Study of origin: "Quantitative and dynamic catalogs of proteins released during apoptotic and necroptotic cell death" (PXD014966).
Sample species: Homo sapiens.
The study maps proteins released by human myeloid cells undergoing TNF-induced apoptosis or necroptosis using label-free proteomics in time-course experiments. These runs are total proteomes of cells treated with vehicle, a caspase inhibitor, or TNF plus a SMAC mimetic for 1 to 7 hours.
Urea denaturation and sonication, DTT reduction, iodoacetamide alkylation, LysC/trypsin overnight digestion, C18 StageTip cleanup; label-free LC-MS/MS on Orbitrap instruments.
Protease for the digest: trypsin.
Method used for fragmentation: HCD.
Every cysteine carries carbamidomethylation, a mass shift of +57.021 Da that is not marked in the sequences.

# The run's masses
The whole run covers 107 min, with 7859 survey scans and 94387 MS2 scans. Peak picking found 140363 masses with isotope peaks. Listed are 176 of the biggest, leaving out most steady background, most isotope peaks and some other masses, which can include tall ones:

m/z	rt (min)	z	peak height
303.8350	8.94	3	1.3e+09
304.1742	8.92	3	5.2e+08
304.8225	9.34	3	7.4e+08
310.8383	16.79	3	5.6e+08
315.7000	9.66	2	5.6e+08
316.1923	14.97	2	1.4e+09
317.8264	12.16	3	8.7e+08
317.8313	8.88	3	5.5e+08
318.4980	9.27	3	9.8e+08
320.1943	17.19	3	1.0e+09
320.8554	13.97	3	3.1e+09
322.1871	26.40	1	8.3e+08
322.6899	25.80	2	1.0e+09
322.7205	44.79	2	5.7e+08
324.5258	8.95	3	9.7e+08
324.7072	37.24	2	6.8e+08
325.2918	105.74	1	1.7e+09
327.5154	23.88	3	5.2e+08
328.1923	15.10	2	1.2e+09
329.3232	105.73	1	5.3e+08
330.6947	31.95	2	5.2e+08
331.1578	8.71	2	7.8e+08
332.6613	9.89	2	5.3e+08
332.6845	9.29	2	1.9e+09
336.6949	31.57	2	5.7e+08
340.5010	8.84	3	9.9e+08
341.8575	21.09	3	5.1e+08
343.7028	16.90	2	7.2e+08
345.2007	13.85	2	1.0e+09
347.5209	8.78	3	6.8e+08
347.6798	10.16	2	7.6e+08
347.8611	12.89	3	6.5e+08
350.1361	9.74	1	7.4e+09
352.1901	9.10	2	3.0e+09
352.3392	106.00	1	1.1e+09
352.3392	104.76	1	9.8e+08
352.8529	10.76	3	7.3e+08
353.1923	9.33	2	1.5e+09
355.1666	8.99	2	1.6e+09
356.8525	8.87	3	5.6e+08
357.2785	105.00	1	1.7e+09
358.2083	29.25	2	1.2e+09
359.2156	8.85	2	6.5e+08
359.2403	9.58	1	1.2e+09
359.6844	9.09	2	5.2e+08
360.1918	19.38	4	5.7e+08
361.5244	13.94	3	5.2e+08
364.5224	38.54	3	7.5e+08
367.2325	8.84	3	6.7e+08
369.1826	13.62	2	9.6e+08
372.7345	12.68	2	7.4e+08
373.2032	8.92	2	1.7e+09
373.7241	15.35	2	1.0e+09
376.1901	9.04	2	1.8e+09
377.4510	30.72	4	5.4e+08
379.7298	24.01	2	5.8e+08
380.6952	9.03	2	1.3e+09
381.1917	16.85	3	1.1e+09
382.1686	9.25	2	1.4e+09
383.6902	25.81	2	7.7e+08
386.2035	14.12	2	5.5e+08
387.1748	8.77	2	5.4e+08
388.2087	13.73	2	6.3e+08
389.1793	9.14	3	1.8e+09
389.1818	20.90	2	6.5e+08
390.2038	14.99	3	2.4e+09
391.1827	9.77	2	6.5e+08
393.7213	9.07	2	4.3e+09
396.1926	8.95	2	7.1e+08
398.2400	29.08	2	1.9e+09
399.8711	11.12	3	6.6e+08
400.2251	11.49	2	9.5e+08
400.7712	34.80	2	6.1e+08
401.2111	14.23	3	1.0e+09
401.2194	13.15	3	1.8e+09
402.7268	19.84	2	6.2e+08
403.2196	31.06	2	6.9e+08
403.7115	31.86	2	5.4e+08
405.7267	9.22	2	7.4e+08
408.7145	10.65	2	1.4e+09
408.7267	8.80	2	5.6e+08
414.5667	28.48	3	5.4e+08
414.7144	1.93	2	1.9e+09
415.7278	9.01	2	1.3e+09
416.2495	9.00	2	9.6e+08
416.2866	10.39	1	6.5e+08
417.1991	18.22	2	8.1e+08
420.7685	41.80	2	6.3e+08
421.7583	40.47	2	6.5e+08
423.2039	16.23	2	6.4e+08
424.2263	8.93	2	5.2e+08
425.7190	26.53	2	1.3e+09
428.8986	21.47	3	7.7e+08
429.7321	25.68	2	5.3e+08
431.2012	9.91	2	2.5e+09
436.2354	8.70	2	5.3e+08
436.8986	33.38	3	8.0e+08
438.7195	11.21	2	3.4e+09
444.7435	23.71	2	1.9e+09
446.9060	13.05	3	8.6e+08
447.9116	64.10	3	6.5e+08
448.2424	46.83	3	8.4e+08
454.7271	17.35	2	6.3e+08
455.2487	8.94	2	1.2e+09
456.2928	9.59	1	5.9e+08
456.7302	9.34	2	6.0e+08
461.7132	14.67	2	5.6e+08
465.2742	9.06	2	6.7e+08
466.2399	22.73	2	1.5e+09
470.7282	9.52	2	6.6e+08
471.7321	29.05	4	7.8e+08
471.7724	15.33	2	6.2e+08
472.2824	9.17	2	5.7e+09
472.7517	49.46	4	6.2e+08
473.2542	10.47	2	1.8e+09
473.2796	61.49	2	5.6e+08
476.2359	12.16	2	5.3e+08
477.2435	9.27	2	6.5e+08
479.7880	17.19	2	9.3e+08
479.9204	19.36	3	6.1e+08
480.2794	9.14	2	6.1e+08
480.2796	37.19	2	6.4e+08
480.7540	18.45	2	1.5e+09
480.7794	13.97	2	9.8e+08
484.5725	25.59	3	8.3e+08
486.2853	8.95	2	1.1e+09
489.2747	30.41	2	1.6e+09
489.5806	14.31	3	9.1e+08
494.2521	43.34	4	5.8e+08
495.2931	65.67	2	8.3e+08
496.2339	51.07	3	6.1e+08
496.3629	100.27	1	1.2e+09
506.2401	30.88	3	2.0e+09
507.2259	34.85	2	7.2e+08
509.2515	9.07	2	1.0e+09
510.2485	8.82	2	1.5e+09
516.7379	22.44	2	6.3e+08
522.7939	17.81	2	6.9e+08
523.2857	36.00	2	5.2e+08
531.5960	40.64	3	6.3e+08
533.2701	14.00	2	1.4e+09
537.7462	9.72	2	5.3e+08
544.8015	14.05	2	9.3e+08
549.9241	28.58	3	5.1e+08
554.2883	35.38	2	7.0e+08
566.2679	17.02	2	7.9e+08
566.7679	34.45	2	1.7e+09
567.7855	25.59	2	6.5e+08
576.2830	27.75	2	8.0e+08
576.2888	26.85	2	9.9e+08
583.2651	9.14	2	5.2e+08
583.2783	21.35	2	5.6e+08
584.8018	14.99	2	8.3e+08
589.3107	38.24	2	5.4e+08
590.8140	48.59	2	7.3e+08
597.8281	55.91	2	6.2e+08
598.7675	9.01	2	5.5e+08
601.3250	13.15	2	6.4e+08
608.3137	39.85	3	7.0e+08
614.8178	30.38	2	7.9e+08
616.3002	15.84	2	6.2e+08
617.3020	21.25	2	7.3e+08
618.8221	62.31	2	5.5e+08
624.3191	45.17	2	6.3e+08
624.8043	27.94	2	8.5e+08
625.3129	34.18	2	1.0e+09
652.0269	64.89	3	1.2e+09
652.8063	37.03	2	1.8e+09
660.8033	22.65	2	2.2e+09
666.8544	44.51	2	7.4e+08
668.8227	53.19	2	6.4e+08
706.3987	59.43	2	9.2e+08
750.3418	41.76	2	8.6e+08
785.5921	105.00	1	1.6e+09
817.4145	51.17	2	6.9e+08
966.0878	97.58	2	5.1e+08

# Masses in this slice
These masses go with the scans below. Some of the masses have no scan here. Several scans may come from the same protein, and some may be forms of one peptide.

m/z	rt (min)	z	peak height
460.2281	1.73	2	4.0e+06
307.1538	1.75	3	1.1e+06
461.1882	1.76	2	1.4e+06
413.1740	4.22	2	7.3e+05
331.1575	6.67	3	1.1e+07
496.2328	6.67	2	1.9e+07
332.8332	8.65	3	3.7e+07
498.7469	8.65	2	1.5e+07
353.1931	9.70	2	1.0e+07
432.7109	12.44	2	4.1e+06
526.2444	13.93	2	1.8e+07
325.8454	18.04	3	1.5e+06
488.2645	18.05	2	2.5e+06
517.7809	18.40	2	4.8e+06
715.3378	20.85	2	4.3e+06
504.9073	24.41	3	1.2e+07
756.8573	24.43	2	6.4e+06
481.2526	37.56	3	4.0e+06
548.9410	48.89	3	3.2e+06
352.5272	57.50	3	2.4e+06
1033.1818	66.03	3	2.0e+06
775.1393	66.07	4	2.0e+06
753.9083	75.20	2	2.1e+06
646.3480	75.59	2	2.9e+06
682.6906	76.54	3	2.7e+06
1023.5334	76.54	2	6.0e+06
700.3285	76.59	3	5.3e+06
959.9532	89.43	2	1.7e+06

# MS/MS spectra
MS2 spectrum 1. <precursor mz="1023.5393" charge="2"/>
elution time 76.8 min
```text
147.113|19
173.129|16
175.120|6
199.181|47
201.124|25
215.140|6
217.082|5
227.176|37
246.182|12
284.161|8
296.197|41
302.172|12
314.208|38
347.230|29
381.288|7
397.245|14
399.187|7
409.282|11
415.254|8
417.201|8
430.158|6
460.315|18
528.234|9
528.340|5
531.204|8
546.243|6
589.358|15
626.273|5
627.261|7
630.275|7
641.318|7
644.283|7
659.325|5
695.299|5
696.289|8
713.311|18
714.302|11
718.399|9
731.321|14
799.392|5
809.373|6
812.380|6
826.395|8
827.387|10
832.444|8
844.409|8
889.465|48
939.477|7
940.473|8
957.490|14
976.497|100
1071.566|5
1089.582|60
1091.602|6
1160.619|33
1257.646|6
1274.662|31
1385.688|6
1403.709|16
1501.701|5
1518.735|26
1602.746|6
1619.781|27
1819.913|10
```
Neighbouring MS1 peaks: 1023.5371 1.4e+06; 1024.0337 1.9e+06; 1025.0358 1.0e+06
Top candidate: LISLTDENALSGNEELTVK, probability 90%
Protein: Endoplasmin (HSP90B1, P14625)
Ion assignments: 147.113 is y1 | 173.129 is int IS-CO | 199.181 is a2 | 201.124 is int IS | 215.140 is int LT | 217.082 is int TD | 227.176 is b2 | 246.182 is y2 | 284.161 is int SLT-H2O | 296.197 is b3-H2O | 302.172 is int SLT | 314.208 is b3 | 347.230 is y3 | 409.282 is b4-H2O | 415.254 is int ISLT | 417.201 is int SLTD | 430.158 is int DENA | 460.315 is y4 | 528.340 is b5 | 589.358 is y5 | 718.399 is y6 | 832.444 is y7 | 889.465 is y8 | 939.477 is b9-H2O | 940.473 is b9-NH3 | 957.490 is b9 | 976.497 is y9 | 1071.566 is y10-H2O | 1089.582 is y10 | 1160.619 is y11 | 1257.646 is y12-NH3 | 1274.662 is y12 | 1385.688 is y13-H2O | 1403.709 is y13 | 1501.701 is y14-NH3 | 1518.735 is y14 | 1602.746 is y15-NH3 | 1619.781 is y15 | 1819.913 is y17

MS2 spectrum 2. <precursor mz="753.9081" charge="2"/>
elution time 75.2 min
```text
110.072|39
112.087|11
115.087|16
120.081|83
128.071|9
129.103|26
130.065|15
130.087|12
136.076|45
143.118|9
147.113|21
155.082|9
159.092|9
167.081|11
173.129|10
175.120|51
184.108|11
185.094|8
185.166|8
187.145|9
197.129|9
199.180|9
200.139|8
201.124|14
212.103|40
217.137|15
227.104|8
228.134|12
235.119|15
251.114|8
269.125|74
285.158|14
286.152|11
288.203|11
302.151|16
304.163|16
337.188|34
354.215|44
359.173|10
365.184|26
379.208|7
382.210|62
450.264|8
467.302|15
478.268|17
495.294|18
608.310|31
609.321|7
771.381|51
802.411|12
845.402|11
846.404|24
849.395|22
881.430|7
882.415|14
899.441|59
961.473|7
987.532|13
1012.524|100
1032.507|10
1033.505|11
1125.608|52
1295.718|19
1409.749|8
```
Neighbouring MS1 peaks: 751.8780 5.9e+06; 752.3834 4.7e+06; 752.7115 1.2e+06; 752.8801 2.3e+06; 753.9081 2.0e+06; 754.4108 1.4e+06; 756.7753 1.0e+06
Top candidate: PNGLILQYGTAGFR, probability 99%
Protein: Phosphoacetylglucosamine mutase (PGM3, O95394)
Ion assignments: 112.087 is immonium R-NH3 | 120.081 is immonium F | 136.076 is immonium Y | 175.120 is y1 | 184.108 is a2 | 212.103 is b2 | 251.114 is b3-H2O | 269.125 is b3 | 285.158 is int NGL | 354.215 is a4 | 365.184 is b4-NH3 | 379.208 is y3 | 382.210 is b4 | 467.302 is a5 | 478.268 is b5-NH3 | 495.294 is b5 | 771.381 is y7 | 881.430 is y8-H2O | 882.415 is y8-NH3 | 899.441 is y8 | 1012.524 is y9 | 1125.608 is y10 | 1295.718 is y12 | 1409.749 is y13

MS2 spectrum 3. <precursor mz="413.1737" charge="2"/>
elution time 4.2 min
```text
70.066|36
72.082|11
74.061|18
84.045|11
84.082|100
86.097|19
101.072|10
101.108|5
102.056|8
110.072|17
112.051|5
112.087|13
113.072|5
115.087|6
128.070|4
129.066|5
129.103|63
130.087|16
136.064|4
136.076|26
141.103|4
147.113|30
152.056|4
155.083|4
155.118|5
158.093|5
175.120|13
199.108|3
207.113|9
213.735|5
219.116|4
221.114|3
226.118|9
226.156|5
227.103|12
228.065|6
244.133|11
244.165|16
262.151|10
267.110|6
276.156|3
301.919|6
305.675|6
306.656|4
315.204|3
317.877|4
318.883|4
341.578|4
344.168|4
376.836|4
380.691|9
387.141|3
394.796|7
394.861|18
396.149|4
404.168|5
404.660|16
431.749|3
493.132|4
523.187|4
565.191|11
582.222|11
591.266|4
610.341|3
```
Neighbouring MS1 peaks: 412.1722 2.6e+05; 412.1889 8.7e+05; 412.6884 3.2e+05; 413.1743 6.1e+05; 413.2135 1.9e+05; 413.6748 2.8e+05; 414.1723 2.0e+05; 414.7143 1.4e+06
Top candidate: none found

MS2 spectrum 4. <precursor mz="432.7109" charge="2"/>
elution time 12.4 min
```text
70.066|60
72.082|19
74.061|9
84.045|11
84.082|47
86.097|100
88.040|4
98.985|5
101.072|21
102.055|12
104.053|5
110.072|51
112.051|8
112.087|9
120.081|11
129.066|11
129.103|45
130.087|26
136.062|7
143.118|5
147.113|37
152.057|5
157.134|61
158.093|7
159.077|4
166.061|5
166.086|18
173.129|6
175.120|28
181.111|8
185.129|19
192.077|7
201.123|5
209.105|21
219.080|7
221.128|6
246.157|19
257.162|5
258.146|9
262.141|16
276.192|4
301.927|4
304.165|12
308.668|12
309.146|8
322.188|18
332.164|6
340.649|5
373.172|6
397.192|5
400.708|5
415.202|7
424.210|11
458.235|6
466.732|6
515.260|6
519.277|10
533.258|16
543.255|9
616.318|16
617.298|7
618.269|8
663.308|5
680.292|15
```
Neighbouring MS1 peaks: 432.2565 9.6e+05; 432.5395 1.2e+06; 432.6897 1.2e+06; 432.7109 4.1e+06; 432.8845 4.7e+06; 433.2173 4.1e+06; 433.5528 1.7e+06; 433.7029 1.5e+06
Top candidate: ALM[Oxidation]AAEDK, probability 99%
Protein: Isoform 3 of Tropomyosin alpha-1 chain (TPM1, P09493-3) (or a close relative)
Ion assignments: 84.045 is immonium E-H2O | 84.082 is immonium K-NH3 | 86.097 is immonium L/I | 88.040 is immonium D | 102.055 is immonium E | 104.053 is immonium M | 129.103 is y1-H2O | 130.087 is y1-NH3 | 147.113 is y1 | 157.134 is a2 | 185.129 is b2 | 262.141 is y2 | 332.164 is b3 | 340.649 is y6^2 | 373.172 is y3-H2O | 397.192 is y7^2 | 533.258 is y5 | 680.292 is y6

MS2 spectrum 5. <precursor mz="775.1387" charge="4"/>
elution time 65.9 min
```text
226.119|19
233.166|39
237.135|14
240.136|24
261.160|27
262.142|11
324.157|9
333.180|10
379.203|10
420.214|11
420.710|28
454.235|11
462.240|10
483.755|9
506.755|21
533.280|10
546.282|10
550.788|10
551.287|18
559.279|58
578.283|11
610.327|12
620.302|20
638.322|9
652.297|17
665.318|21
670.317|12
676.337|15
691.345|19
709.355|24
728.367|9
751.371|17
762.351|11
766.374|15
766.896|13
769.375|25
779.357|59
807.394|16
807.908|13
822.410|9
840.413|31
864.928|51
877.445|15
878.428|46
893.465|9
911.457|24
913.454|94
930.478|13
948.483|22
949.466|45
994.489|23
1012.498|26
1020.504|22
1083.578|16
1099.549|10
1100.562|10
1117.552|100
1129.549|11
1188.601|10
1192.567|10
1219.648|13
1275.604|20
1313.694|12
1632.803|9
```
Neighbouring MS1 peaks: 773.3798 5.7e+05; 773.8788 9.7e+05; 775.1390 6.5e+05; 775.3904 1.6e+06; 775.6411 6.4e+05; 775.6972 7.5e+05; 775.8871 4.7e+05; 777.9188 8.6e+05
Top candidate: IFPPETSASVAATPPPSTASAPAAVNSSASADK, probability 99%
Protein: Poly [ADP-ribose] polymerase 1 (PARP1, P09874)
Ion assignments: 233.166 is a2 | 240.136 is int APA | 261.160 is b2 | 262.142 is y2 | 324.157 is y7-H2O^2 | 333.180 is y3 | 379.203 is int PPPS | 420.214 is y4 | 454.235 is int PPSTA | 551.287 is int PPPSTA | 559.279 is y12^2 | 578.283 is y6 | 638.322 is y14^2 | 665.318 is y7 | 779.357 is y8 | 807.394 is y18-H2O^2 | 864.928 is y19^2 | 878.428 is y9 | 913.454 is y20^2 | 930.478 is b9 | 949.466 is y10 | 1020.504 is y11 | 1099.549 is y12-H2O | 1100.562 is b11 | 1117.552 is y12 | 1188.601 is y13 | 1275.604 is y14 | 1632.803 is b17-H2O

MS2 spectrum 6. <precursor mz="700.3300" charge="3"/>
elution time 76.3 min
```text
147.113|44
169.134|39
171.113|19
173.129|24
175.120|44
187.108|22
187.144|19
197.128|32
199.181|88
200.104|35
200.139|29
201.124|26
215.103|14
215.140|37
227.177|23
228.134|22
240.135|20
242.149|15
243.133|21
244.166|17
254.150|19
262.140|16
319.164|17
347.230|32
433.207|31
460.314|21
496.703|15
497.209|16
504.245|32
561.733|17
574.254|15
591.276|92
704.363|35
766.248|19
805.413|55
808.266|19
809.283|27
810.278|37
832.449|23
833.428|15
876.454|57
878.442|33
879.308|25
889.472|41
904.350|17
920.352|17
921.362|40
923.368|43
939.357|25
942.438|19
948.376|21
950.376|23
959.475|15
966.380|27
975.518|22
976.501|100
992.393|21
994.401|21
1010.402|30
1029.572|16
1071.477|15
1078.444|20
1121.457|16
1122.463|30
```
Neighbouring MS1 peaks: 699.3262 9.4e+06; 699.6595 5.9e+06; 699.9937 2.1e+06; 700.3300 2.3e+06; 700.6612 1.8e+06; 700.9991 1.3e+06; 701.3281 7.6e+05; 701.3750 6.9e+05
Relative to scan 1, the neutral mass is about 52.90 Da heavier. Shared peaks include scan 1's b2, y1, y3, y4, y7, y8 and y9. Moved by the same mass: that scan's b9 to 1010.402.
Top candidate: LISLTDENALSGNEELTVK and an iron(III) ion in place of three protons (+52.911 Da), position not fixed by the fragments, probability 90%
Protein: Endoplasmin (HSP90B1, P14625)
Ion assignments: 147.113 is y1 | 199.181 is a2 | 227.177 is b2 | 347.230 is y3 | 460.314 is y4 | 832.449 is y7 | 889.472 is y8 | 921.362 is b8-H2O | 939.357 is b8 | 959.475 is y9-NH3 | 976.501 is y9 | 992.393 is b9-H2O | 1010.402 is b9

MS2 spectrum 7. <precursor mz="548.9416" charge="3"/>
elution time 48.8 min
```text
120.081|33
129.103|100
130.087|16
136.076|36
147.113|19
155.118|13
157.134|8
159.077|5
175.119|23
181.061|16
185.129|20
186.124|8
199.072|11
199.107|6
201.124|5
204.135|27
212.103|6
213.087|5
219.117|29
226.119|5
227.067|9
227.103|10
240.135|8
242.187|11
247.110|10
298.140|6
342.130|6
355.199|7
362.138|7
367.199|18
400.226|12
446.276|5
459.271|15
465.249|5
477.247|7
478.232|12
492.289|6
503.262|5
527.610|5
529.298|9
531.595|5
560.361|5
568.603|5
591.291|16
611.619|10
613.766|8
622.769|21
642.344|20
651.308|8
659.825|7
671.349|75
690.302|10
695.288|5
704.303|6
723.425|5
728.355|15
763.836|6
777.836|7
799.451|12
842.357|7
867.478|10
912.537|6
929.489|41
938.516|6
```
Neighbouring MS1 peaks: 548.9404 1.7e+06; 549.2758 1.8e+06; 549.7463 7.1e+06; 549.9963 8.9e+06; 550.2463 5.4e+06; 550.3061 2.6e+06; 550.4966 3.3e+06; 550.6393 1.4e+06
Top candidate: M[Oxidation]VDPEKPQLGMIDR, probability 90%
Protein: Poly [ADP-ribose] polymerase 1 (PARP1, P09874)
Ion assignments: 175.119 is y1 | 219.117 is a2 | 247.110 is b2 | 298.140 is b3-CH4SO | 362.138 is b3 | 465.249 is y8^2 | 527.610 is parent-CH4SO^3 | 529.298 is y9^2 | 591.291 is y5 | 642.344 is y11^2 | 929.489 is y8

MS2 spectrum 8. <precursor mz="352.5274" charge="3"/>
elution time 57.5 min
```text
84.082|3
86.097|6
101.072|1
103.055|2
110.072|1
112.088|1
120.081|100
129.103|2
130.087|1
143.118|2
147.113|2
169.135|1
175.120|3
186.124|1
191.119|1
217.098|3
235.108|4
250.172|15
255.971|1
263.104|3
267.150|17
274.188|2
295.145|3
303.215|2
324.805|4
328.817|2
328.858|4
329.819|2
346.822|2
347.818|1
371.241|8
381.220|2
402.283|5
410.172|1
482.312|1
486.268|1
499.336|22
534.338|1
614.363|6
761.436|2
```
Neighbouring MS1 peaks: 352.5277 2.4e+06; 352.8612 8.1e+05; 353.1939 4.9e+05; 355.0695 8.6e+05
Top candidate: FFFDPVRK, probability 99%
Protein: Lymphoid-specific helicase (HELLS, Q9NRZ9)
Ion assignments: 84.082 is immonium K-NH3 | 112.088 is immonium R-NH3 | 120.081 is immonium F | 129.103 is y1-H2O | 130.087 is y1-NH3 | 147.113 is y1 | 235.108 is int FD-CO | 250.172 is y4^2 | 263.104 is int FD | 267.150 is a2 | 295.145 is b2 | 303.215 is y2 | 381.220 is y6^2 | 402.283 is y3 | 410.172 is int FFD | 482.312 is y4-NH3 | 499.336 is y4 | 614.363 is y5 | 761.436 is y6

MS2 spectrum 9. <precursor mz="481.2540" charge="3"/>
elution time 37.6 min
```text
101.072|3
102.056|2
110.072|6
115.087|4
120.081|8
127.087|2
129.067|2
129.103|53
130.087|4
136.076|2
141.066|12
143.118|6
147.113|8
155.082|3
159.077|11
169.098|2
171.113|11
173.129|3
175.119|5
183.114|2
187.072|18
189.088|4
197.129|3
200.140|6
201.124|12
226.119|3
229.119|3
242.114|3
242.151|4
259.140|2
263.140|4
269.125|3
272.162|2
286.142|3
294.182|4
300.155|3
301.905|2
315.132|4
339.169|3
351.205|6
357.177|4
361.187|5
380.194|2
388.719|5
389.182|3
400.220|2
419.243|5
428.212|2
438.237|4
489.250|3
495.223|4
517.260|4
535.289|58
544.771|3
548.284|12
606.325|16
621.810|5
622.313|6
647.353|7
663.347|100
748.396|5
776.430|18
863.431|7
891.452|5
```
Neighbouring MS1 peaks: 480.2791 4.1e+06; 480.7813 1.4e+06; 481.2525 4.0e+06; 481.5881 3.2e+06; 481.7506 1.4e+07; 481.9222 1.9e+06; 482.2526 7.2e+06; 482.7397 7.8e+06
Top candidate: AKPGPQDTVERPF, probability 90%
Protein: Ribosome biogenesis protein NOP53 (NOP53, Q9NZM5)
Ion assignments: 101.072 is immonium Q | 102.056 is immonium E | 120.081 is immonium F | 169.098 is b4-NH3^2 | 183.114 is b2-NH3 | 200.140 is b2 | 263.140 is y2 | 339.169 is b7-NH3^2 | 419.243 is y3 | 544.771 is y9^2 | 548.284 is y4 | 621.810 is y11^2 | 622.313 is y11^2 iso1 | 647.353 is y5 | 748.396 is y6 | 863.431 is y7

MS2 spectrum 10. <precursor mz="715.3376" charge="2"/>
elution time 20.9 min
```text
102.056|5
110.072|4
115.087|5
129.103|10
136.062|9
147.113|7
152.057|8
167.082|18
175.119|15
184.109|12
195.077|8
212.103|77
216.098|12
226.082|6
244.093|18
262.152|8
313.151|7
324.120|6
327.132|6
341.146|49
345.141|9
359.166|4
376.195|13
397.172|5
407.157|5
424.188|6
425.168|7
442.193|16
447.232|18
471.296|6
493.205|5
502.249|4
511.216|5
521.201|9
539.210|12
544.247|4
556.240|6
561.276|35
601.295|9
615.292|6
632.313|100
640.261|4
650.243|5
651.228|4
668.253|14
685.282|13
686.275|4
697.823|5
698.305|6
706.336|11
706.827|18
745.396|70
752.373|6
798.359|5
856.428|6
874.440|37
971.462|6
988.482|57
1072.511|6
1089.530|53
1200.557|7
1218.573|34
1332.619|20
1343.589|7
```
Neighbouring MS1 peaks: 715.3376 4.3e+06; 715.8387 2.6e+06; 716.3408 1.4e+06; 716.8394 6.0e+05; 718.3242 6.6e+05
Top candidate: PNETNEIANANSR, probability 99%
Protein: Large ribosomal subunit protein eL19 (RPL19, P84098)
Ion assignments: 102.056 is immonium E | 175.119 is y1 | 184.109 is a2 | 195.077 is b2-NH3 | 212.103 is b2 | 216.098 is int TN | 226.082 is int NE-H2O | 244.093 is int NE | 262.152 is y2 | 313.151 is a3 | 324.120 is b3-NH3 | 327.132 is int NET-H2O | 341.146 is b3 | 345.141 is int NET | 359.166 is y3-NH3 | 376.195 is y3 | 424.188 is b4-H2O | 425.168 is b4-NH3 | 442.193 is b4 | 447.232 is y4 | 539.210 is b5-NH3 | 544.247 is y5-NH3 | 556.240 is b5 | 561.276 is y5 | 615.292 is y6-NH3 | 632.313 is y6 | 668.253 is b6-NH3 | 685.282 is b6 | 706.336 is parent-H2O^2 | 706.827 is parent-NH3^2 | 745.396 is y7 | 798.359 is b7 | 856.428 is y8-H2O | 874.440 is y8 | 971.462 is y9-NH3 | 988.482 is y9 | 1072.511 is y10-NH3 | 1089.530 is y10 | 1200.557 is y11-H2O | 1218.573 is y11 | 1332.619 is y12

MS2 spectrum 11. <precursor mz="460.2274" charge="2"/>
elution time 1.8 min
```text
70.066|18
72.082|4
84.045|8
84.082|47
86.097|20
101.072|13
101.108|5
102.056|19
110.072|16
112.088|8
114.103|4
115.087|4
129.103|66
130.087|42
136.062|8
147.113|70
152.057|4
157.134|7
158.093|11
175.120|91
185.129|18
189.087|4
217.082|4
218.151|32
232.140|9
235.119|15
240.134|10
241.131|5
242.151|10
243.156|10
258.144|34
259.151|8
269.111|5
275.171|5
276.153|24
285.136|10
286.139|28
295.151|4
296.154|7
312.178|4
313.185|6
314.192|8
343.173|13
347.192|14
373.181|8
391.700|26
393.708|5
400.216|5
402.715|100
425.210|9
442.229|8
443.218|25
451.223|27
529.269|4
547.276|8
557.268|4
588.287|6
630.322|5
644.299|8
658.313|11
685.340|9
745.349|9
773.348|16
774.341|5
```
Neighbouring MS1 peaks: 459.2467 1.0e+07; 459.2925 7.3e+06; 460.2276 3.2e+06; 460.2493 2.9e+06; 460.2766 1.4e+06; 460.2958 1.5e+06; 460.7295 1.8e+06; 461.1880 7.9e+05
Top candidate: DTRPSSEK, probability 95%
Protein: Phosphoacetylglucosamine mutase (PGM3, O95394)
Ion assignments: 70.066 is immonium P | 84.045 is immonium E-H2O | 84.082 is immonium K-NH3 | 101.108 is immonium K | 102.056 is immonium E | 112.088 is immonium R-NH3 | 129.103 is y1-H2O | 130.087 is y1-NH3 | 147.113 is y1 | 189.087 is a2 | 217.082 is b2 | 258.144 is y2-H2O | 276.153 is y2 | 373.181 is b3 | 393.708 is y7-H2O^2 | 402.715 is y7^2 | 451.223 is parent-H2O^2 | 529.269 is y5-H2O | 547.276 is y5 | 557.268 is b5 | 644.299 is b6 | 745.349 is a7 | 773.348 is b7

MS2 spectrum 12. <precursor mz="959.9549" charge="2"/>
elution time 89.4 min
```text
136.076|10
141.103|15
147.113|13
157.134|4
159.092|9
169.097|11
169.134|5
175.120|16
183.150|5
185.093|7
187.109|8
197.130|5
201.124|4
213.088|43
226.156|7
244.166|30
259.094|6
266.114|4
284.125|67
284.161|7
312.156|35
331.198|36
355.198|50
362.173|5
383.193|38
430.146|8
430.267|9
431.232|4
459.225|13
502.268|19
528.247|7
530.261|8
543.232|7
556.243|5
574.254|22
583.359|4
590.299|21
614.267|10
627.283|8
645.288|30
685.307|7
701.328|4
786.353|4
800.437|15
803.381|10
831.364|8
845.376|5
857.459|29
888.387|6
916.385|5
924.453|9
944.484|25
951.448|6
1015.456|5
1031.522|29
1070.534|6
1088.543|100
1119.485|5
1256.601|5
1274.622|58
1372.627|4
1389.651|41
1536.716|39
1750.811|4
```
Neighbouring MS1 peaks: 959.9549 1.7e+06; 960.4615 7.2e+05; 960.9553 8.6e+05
Top candidate: APDVFDWGSSGPLCVSPK, probability 99%
Protein: Complement component C1q receptor (CD93, Q9NPY3)
Ion assignments: 141.103 is a2 | 147.113 is y1 | 159.092 is immonium W | 169.097 is b2 | 185.093 is int SP | 187.109 is int VS | 213.088 is int PD | 226.156 is y2-H2O | 244.166 is y2 | 266.114 is b3-H2O | 284.125 is b3 | 284.161 is int VSP | 312.156 is int PDV | 331.198 is y3 | 355.198 is a4 | 362.173 is int DVF | 383.193 is b4 | 430.267 is y4 | 459.225 is int PDVF | 502.268 is a5 | 530.261 is b5 | 574.254 is int PDVFD | 590.299 is y5 | 627.283 is b6-H2O | 645.288 is b6 | 800.437 is y7 | 831.364 is b7 | 857.459 is y8 | 888.387 is b8 | 944.484 is y9 | 951.448 is parent-NH3^2 | 1031.522 is y10 | 1070.534 is y11-H2O | 1088.543 is y11 | 1119.485 is b11 | 1256.601 is y12-H2O | 1274.622 is y12 | 1372.627 is y13-NH3 | 1389.651 is y13 | 1536.716 is y14 | 1750.811 is y16

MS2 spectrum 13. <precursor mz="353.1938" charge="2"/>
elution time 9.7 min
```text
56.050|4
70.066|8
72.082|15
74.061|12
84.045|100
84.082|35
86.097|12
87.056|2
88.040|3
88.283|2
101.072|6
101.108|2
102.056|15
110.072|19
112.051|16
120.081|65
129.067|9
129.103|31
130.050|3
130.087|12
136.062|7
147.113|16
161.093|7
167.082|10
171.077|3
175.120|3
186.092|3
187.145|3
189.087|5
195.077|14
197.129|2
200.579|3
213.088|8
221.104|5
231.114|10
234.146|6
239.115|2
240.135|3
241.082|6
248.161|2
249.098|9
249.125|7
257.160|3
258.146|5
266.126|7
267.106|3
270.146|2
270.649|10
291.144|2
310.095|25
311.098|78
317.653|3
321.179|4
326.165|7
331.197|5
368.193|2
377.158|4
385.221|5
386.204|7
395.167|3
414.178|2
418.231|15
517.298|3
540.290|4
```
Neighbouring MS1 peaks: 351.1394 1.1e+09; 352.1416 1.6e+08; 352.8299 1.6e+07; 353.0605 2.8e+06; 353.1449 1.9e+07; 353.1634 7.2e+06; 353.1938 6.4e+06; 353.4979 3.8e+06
Top candidate: TSVPSSK, probability 99%
Protein: Clathrin interactor 1 (CLINT1, Q14677) (or a close relative)
Ion assignments: 70.066 is immonium P | 72.082 is immonium V | 74.061 is a1 | 84.082 is immonium K-NH3 | 101.108 is immonium K | 129.103 is y1-H2O | 130.087 is y1-NH3 | 147.113 is y1 | 161.093 is a2 | 171.077 is b2-H2O | 189.087 is b2 | 234.146 is y2 | 270.146 is b3-H2O | 321.179 is y3 | 418.231 is y4 | 517.298 is y5

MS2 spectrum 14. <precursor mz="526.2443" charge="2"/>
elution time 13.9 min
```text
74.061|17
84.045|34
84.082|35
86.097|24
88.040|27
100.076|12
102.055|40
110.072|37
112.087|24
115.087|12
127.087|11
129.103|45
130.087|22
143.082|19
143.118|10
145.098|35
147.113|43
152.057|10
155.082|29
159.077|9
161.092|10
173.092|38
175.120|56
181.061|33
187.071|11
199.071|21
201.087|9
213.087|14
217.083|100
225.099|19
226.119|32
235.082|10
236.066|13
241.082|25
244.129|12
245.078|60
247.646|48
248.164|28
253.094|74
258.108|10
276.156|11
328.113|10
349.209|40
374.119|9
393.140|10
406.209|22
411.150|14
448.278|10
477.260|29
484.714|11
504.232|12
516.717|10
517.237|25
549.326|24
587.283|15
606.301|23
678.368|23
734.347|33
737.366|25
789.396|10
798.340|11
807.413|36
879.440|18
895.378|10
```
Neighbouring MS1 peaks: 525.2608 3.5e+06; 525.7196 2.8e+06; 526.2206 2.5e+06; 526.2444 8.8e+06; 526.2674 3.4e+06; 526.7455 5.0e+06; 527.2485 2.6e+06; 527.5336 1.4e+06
Top candidate: DEEETVTTK, probability 99%
Protein: Clathrin interactor 1 (CLINT1, Q14677)
Ion assignments: 74.061 is immonium T | 84.045 is immonium E-H2O | 84.082 is immonium K-NH3 | 88.040 is a1 | 102.055 is immonium E | 129.103 is y1-H2O | 130.087 is y1-NH3 | 147.113 is y1 | 217.083 is a2 | 245.078 is b2 | 248.164 is y2 | 349.209 is y3 | 374.119 is b3 | 448.278 is y4 | 517.237 is parent-H2O^2 | 549.326 is y5 | 678.368 is y6 | 789.396 is y7-H2O | 807.413 is y7

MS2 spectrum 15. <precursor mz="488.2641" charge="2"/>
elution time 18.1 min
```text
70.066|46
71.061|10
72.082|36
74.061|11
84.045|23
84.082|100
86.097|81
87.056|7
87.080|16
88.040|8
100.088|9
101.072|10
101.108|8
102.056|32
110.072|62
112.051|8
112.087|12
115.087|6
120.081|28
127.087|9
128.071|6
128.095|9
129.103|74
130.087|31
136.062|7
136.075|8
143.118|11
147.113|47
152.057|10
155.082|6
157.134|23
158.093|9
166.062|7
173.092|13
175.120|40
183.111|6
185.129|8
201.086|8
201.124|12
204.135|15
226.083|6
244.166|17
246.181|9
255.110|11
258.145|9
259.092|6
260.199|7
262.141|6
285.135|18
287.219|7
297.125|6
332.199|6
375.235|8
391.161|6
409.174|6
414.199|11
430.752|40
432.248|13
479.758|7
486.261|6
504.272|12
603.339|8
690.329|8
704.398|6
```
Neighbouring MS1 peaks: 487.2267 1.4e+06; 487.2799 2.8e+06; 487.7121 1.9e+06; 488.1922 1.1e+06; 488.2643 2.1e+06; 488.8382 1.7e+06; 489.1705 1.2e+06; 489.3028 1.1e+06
Top candidate: DRLSETVR, probability 99%
Protein: Lymphoid-specific helicase (HELLS, Q9NRZ9)
Ion assignments: 72.082 is immonium V | 74.061 is immonium T | 84.045 is immonium E-H2O | 86.097 is immonium L/I | 88.040 is a1 | 102.056 is immonium E | 112.087 is immonium R-NH3 | 158.093 is y1-NH3 | 175.120 is y1 | 255.110 is b2-NH3 | 375.235 is y3 | 430.752 is y7^2 | 479.758 is parent-NH3^2 | 486.261 is y4-H2O | 504.272 is y4 | 704.398 is y6

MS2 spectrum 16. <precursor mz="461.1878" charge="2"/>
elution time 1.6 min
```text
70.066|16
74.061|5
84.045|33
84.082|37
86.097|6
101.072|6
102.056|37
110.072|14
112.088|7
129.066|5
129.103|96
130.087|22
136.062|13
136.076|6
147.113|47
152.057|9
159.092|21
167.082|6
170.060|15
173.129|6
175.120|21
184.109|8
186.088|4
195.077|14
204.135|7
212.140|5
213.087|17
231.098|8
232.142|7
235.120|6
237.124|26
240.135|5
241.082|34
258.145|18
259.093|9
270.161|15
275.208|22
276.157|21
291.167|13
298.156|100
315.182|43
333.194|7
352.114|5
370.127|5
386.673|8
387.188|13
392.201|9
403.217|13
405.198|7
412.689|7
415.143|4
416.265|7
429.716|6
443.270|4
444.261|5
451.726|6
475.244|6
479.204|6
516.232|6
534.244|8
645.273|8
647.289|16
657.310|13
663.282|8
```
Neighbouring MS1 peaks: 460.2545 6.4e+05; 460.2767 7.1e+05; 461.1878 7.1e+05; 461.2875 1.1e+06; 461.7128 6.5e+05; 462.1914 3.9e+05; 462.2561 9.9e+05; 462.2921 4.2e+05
Top candidate: EEEEEEK, probability 99%
Protein: Endoplasmin (HSP90B1, P14625) (or a close relative)
Ion assignments: 84.045 is immonium E-H2O | 84.082 is immonium K-NH3 | 102.056 is a1 | 129.103 is y1-H2O | 130.087 is y1-NH3 | 147.113 is y1 | 231.098 is a2 | 241.082 is b2-H2O | 258.145 is y2-H2O | 259.093 is b2 | 276.157 is y2 | 370.127 is b3-H2O | 387.188 is y3-H2O | 405.198 is y3 | 516.232 is y4-H2O | 534.244 is y4 | 645.273 is y5-H2O | 663.282 is y5

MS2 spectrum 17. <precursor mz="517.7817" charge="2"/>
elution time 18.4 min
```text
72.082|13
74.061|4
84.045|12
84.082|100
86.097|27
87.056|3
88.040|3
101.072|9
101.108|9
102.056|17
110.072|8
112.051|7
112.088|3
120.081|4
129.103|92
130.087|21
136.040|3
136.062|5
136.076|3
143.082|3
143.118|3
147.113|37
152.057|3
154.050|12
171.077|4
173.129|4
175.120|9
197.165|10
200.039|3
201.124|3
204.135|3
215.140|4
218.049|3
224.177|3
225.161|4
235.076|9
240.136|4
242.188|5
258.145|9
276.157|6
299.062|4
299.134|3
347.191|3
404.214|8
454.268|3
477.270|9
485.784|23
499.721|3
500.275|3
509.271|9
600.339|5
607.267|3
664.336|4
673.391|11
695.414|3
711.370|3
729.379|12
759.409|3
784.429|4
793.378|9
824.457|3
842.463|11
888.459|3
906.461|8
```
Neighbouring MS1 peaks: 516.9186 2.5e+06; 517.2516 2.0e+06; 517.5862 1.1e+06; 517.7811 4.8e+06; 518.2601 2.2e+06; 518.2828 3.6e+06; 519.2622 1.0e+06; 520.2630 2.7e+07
Top candidate: KLEM[Oxidation]LGAEK, probability 99%
Protein: Mediator of RNA polymerase II transcription subunit 20 (MED20, Q9H944)
Ion assignments: 84.045 is immonium E-H2O | 84.082 is immonium K-NH3 | 86.097 is immonium L/I | 101.108 is a1 | 102.056 is immonium E | 129.103 is y1-H2O | 130.087 is y1-NH3 | 147.113 is y1 | 224.177 is b2-H2O | 225.161 is b2-NH3 | 242.188 is b2 | 258.145 is y2-H2O | 276.157 is y2 | 347.191 is y3 | 404.214 is y4 | 454.268 is b4-CH4SO | 485.784 is parent-CH4SO^2 | 500.275 is y5-NH3 | 509.271 is parent-NH3^2 | 600.339 is y6-CH4SO | 664.336 is y6 | 695.414 is b7-CH4SO | 729.379 is y7-CH4SO | 759.409 is b7 | 793.378 is y7 | 824.457 is b8-CH4SO | 842.463 is y8-CH4SO | 888.459 is b8 | 906.461 is y8

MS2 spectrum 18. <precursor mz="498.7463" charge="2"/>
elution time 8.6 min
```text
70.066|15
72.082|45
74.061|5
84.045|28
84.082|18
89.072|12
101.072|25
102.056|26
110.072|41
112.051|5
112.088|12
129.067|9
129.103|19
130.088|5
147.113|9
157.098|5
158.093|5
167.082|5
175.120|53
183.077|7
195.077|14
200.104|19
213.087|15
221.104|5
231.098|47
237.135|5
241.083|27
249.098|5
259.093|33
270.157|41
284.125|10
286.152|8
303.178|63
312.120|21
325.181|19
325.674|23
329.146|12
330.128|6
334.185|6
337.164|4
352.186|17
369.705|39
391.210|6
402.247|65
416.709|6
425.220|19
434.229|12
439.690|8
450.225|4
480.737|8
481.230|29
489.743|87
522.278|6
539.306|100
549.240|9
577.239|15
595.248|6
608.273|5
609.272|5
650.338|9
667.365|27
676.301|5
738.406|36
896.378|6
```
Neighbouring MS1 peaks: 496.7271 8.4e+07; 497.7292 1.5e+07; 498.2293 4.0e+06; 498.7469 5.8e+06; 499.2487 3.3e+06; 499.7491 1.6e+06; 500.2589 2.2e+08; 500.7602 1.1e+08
Top candidate: EEAQHVQR, probability 99%
Protein: Complement component C1q receptor (CD93, Q9NPY3)
Ion assignments: 72.082 is immonium V | 84.045 is immonium E-H2O | 101.072 is immonium Q | 102.056 is a1 | 110.072 is immonium H | 112.088 is immonium R-NH3 | 158.093 is y1-NH3 | 175.120 is y1 | 200.104 is int AQ | 231.098 is a2 | 237.135 is int HV | 241.083 is b2-H2O | 259.093 is b2 | 270.157 is y4^2 | 286.152 is y2-NH3 | 303.178 is y2 | 312.120 is b3-H2O | 325.674 is y5-NH3^2 | 329.146 is int EAQ | 330.128 is b3 | 334.185 is y5^2 | 337.164 is int AQH | 369.705 is y6^2 | 402.247 is y3 | 425.220 is y7-H2O^2 | 434.229 is y7^2 | 489.743 is parent-H2O^2 | 522.278 is y4-NH3 | 539.306 is y4 | 577.239 is b5-H2O | 595.248 is b5 | 650.338 is y5-NH3 | 667.365 is y5 | 676.301 is b6-H2O | 738.406 is y6

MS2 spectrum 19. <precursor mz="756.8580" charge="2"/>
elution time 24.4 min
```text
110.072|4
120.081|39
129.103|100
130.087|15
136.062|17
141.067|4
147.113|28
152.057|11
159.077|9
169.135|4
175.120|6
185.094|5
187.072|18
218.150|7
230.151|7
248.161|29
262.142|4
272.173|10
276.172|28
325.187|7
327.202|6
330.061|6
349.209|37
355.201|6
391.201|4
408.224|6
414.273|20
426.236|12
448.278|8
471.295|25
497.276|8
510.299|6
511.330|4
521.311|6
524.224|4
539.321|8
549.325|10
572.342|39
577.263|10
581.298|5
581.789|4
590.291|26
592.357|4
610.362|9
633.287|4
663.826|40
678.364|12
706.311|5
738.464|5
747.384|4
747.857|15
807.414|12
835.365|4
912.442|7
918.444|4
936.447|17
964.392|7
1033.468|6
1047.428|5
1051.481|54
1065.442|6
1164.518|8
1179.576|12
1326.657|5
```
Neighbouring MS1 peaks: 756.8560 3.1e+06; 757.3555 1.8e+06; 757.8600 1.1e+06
Compared with scan 14, the neutral mass is about 461.23 Da heavier. The peaks in common include that scan's y1, y2, y3, y4, y5, y6 and y7. Shifted by that mass: that scan's b2 to 706.311 (b6 here).
Top candidate: GEFKDEEETVTTK, probability 99%
Protein: Clathrin interactor 1 (CLINT1, Q14677)
Ion assignments: 120.081 is immonium F | 129.103 is y1-H2O | 130.087 is y1-NH3 | 147.113 is y1 | 159.077 is a2 | 187.072 is b2 | 230.151 is y2-H2O | 248.161 is y2 | 276.172 is int FK | 349.209 is y3 | 391.201 is int FKD | 448.278 is y4 | 549.325 is y5 | 577.263 is b5 | 590.291 is y10^2 | 633.287 is b11^2 | 663.826 is y11^2 | 678.364 is y6 | 706.311 is b6 | 747.857 is parent-H2O^2 | 807.414 is y7 | 918.444 is y8-H2O | 936.447 is y8 | 964.392 is b8 | 1033.468 is y9-H2O | 1047.428 is b9-H2O | 1051.481 is y9 | 1065.442 is b9 | 1164.518 is b10 | 1179.576 is y10 | 1326.657 is y11

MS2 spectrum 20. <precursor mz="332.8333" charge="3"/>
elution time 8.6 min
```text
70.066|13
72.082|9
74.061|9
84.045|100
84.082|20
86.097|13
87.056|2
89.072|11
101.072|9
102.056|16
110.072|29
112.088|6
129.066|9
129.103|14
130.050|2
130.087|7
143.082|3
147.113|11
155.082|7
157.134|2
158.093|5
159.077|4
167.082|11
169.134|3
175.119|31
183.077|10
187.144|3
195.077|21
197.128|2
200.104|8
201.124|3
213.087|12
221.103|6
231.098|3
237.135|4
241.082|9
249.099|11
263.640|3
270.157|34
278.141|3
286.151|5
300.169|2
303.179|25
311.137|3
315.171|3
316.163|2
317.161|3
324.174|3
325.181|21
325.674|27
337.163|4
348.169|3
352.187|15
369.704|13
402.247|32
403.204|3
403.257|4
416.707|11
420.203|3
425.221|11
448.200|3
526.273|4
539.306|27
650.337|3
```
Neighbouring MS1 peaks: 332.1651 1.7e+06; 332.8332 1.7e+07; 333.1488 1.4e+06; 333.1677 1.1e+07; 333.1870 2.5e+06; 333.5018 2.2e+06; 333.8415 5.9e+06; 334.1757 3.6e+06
The same neutral mass as scan 18, at another charge and at about the same time. Shared peaks include scan 18's y1, y2, y3, y4, y4^2 and y6^2.
Top candidate: EEAQHVQR, probability 99%
Protein: Complement component C1q receptor (CD93, Q9NPY3)
Ion assignments: 72.082 is immonium V | 84.045 is immonium E-H2O | 101.072 is immonium Q | 102.056 is a1 | 110.072 is immonium H | 112.088 is immonium R-NH3 | 158.093 is y1-NH3 | 175.119 is y1 | 231.098 is a2 | 241.082 is b2-H2O | 270.157 is y4^2 | 286.151 is y2-NH3 | 303.179 is y2 | 325.674 is y5-NH3^2 | 337.163 is int AQH | 369.704 is y6^2 | 402.247 is y3 | 425.221 is y7-H2O^2 | 539.306 is y4 | 650.337 is y5-NH3

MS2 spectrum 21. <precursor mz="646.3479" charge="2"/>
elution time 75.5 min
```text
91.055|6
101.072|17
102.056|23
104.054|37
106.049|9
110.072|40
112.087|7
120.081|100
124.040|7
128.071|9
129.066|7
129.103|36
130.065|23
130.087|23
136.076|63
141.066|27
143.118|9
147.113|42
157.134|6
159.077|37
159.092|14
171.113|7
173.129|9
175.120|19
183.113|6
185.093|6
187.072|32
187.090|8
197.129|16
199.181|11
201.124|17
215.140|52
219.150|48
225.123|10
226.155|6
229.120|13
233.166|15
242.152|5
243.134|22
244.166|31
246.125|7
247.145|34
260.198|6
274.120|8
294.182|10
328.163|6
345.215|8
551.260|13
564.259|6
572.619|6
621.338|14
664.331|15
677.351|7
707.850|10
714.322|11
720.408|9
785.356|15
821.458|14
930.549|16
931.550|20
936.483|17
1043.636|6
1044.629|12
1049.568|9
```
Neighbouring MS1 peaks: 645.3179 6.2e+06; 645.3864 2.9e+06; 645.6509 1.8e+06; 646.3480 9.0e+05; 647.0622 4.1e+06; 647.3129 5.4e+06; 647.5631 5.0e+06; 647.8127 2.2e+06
Top candidate: ELLDTVNNVFK, probability 99%
Protein: Programmed cell death protein 10 (PDCD10, Q9BUL8)
Ion assignments: 102.056 is a1 | 120.081 is immonium F | 129.103 is y1-H2O | 130.087 is y1-NH3 | 147.113 is y1 | 215.140 is a2 | 225.123 is b2-H2O | 243.134 is b2 | 294.182 is y2 | 328.163 is int VNN | 621.338 is y5 | 720.408 is y6 | 821.458 is y7 | 936.483 is y8 | 1049.568 is y9
Probably mixed in: AHDGGIYAISWSPDSTHLLSASGDK [z=4] - 551.260 is b6 | 677.351 is y7 | 714.322 is b7 | 785.356 is b8

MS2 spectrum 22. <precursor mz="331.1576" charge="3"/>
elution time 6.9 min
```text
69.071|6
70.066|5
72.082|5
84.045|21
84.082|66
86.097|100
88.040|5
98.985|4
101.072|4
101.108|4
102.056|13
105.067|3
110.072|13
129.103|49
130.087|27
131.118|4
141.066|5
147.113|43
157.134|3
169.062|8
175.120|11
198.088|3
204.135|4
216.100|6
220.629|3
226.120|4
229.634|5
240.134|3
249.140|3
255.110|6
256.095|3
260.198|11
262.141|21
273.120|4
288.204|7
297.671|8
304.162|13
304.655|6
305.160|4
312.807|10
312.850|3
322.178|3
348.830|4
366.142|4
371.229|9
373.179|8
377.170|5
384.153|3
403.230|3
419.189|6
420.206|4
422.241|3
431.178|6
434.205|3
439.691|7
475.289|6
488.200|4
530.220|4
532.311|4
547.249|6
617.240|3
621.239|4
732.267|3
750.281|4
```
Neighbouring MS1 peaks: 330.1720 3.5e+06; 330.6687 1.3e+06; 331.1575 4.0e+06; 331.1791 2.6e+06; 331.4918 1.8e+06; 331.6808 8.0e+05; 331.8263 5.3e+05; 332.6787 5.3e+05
Top candidate: IKEDEDDK, probability 99%
Protein: Endoplasmin (HSP90B1, P14625) (or a close relative)
Ion assignments: 84.045 is immonium E-H2O | 84.082 is immonium K-NH3 | 86.097 is immonium L/I | 88.040 is immonium D | 101.108 is immonium K | 102.056 is immonium E | 129.103 is y1-H2O | 130.087 is y1-NH3 | 147.113 is y1 | 262.141 is y2 | 371.229 is b3 | 377.170 is y3 | 431.178 is y7-NH3^2 | 439.691 is y7^2 | 488.200 is y4-H2O | 621.239 is y5 | 732.267 is y6-H2O | 750.281 is y6

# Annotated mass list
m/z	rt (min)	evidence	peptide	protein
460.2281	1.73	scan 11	DTRPSSEK	PGM3
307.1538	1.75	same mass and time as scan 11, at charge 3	DTRPSSEK	PGM3
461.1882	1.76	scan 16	EEEEEEK	HSP90B1 (or a close relative)
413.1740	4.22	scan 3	not assigned	-
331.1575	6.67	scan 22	IKEDEDDK	HSP90B1 (or a close relative)
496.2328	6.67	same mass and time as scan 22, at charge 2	IKEDEDDK	HSP90B1 (or a close relative)
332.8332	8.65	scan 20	EEAQHVQR	CD93
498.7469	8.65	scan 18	EEAQHVQR	CD93
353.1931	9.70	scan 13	TSVPSSK	CLINT1 (or a close relative)
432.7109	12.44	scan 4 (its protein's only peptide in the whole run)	ALM[Oxidation]AAEDK	TPM1 (or a close relative) (rests on one peptide)
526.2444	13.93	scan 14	DEEETVTTK	CLINT1
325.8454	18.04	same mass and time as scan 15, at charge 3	DRLSETVR	HELLS
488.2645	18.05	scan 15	DRLSETVR	HELLS
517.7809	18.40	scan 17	KLEM[Oxidation]LGAEK	MED20
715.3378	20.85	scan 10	PNETNEIANANSR	RPL19
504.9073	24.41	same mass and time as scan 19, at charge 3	GEFKDEEETVTTK	CLINT1
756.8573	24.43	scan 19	GEFKDEEETVTTK	CLINT1
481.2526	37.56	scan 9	AKPGPQDTVERPF	NOP53
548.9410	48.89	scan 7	M[Oxidation]VDPEKPQLGMIDR	PARP1
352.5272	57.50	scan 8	FFFDPVRK	HELLS
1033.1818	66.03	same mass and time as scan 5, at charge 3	IFPPETSASVAATPPPSTASAPAAVNSSASADK	PARP1
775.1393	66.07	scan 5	IFPPETSASVAATPPPSTASAPAAVNSSASADK	PARP1
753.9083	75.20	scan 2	PNGLILQYGTAGFR	PGM3
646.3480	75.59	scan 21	ELLDTVNNVFK	PDCD10
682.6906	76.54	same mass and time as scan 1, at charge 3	LISLTDENALSGNEELTVK	HSP90B1
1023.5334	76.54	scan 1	LISLTDENALSGNEELTVK	HSP90B1
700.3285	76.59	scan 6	LISLTDENALSGNEELTVK, carrying an iron(III) ion in place of three protons (+52.911 Da) at an undetermined site	HSP90B1
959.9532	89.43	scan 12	APDVFDWGSSGPLCVSPK	CD93

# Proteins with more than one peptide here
- Scans 1, 6, 16 and 22: 3 peptides of Endoplasmin (HSP90B1, P14625). These scans cover residues 117-135, 313-319 and 701-708 of its 803 residues. 2 of the peptides could also come from a close relative.
- Scans 2 and 11: 2 peptides of Phosphoacetylglucosamine mutase (PGM3, O95394). These scans cover residues 16-29 and 128-135 of its 542 residues.
- Scans 5 and 7: 2 peptides of Poly [ADP-ribose] polymerase 1 (PARP1, P09874). These scans cover residues 143-156 and 356-388 of its 1014 residues.
- Scans 8 and 15: 2 peptides of Lymphoid-specific helicase (HELLS, Q9NRZ9). These scans cover residues 185-192 and 197-204 of its 838 residues.
- Scans 12, 18 and 20: 2 peptides of Complement component C1q receptor (CD93, Q9NPY3). These scans cover residues 67-74 and 244-261 of its 652 residues.
- Scans 13, 14 and 19: 3 peptides of Clathrin interactor 1 (CLINT1, Q14677). These scans cover residues 248-260 and 315-321 of its 625 residues. 1 of the peptides could also come from a close relative.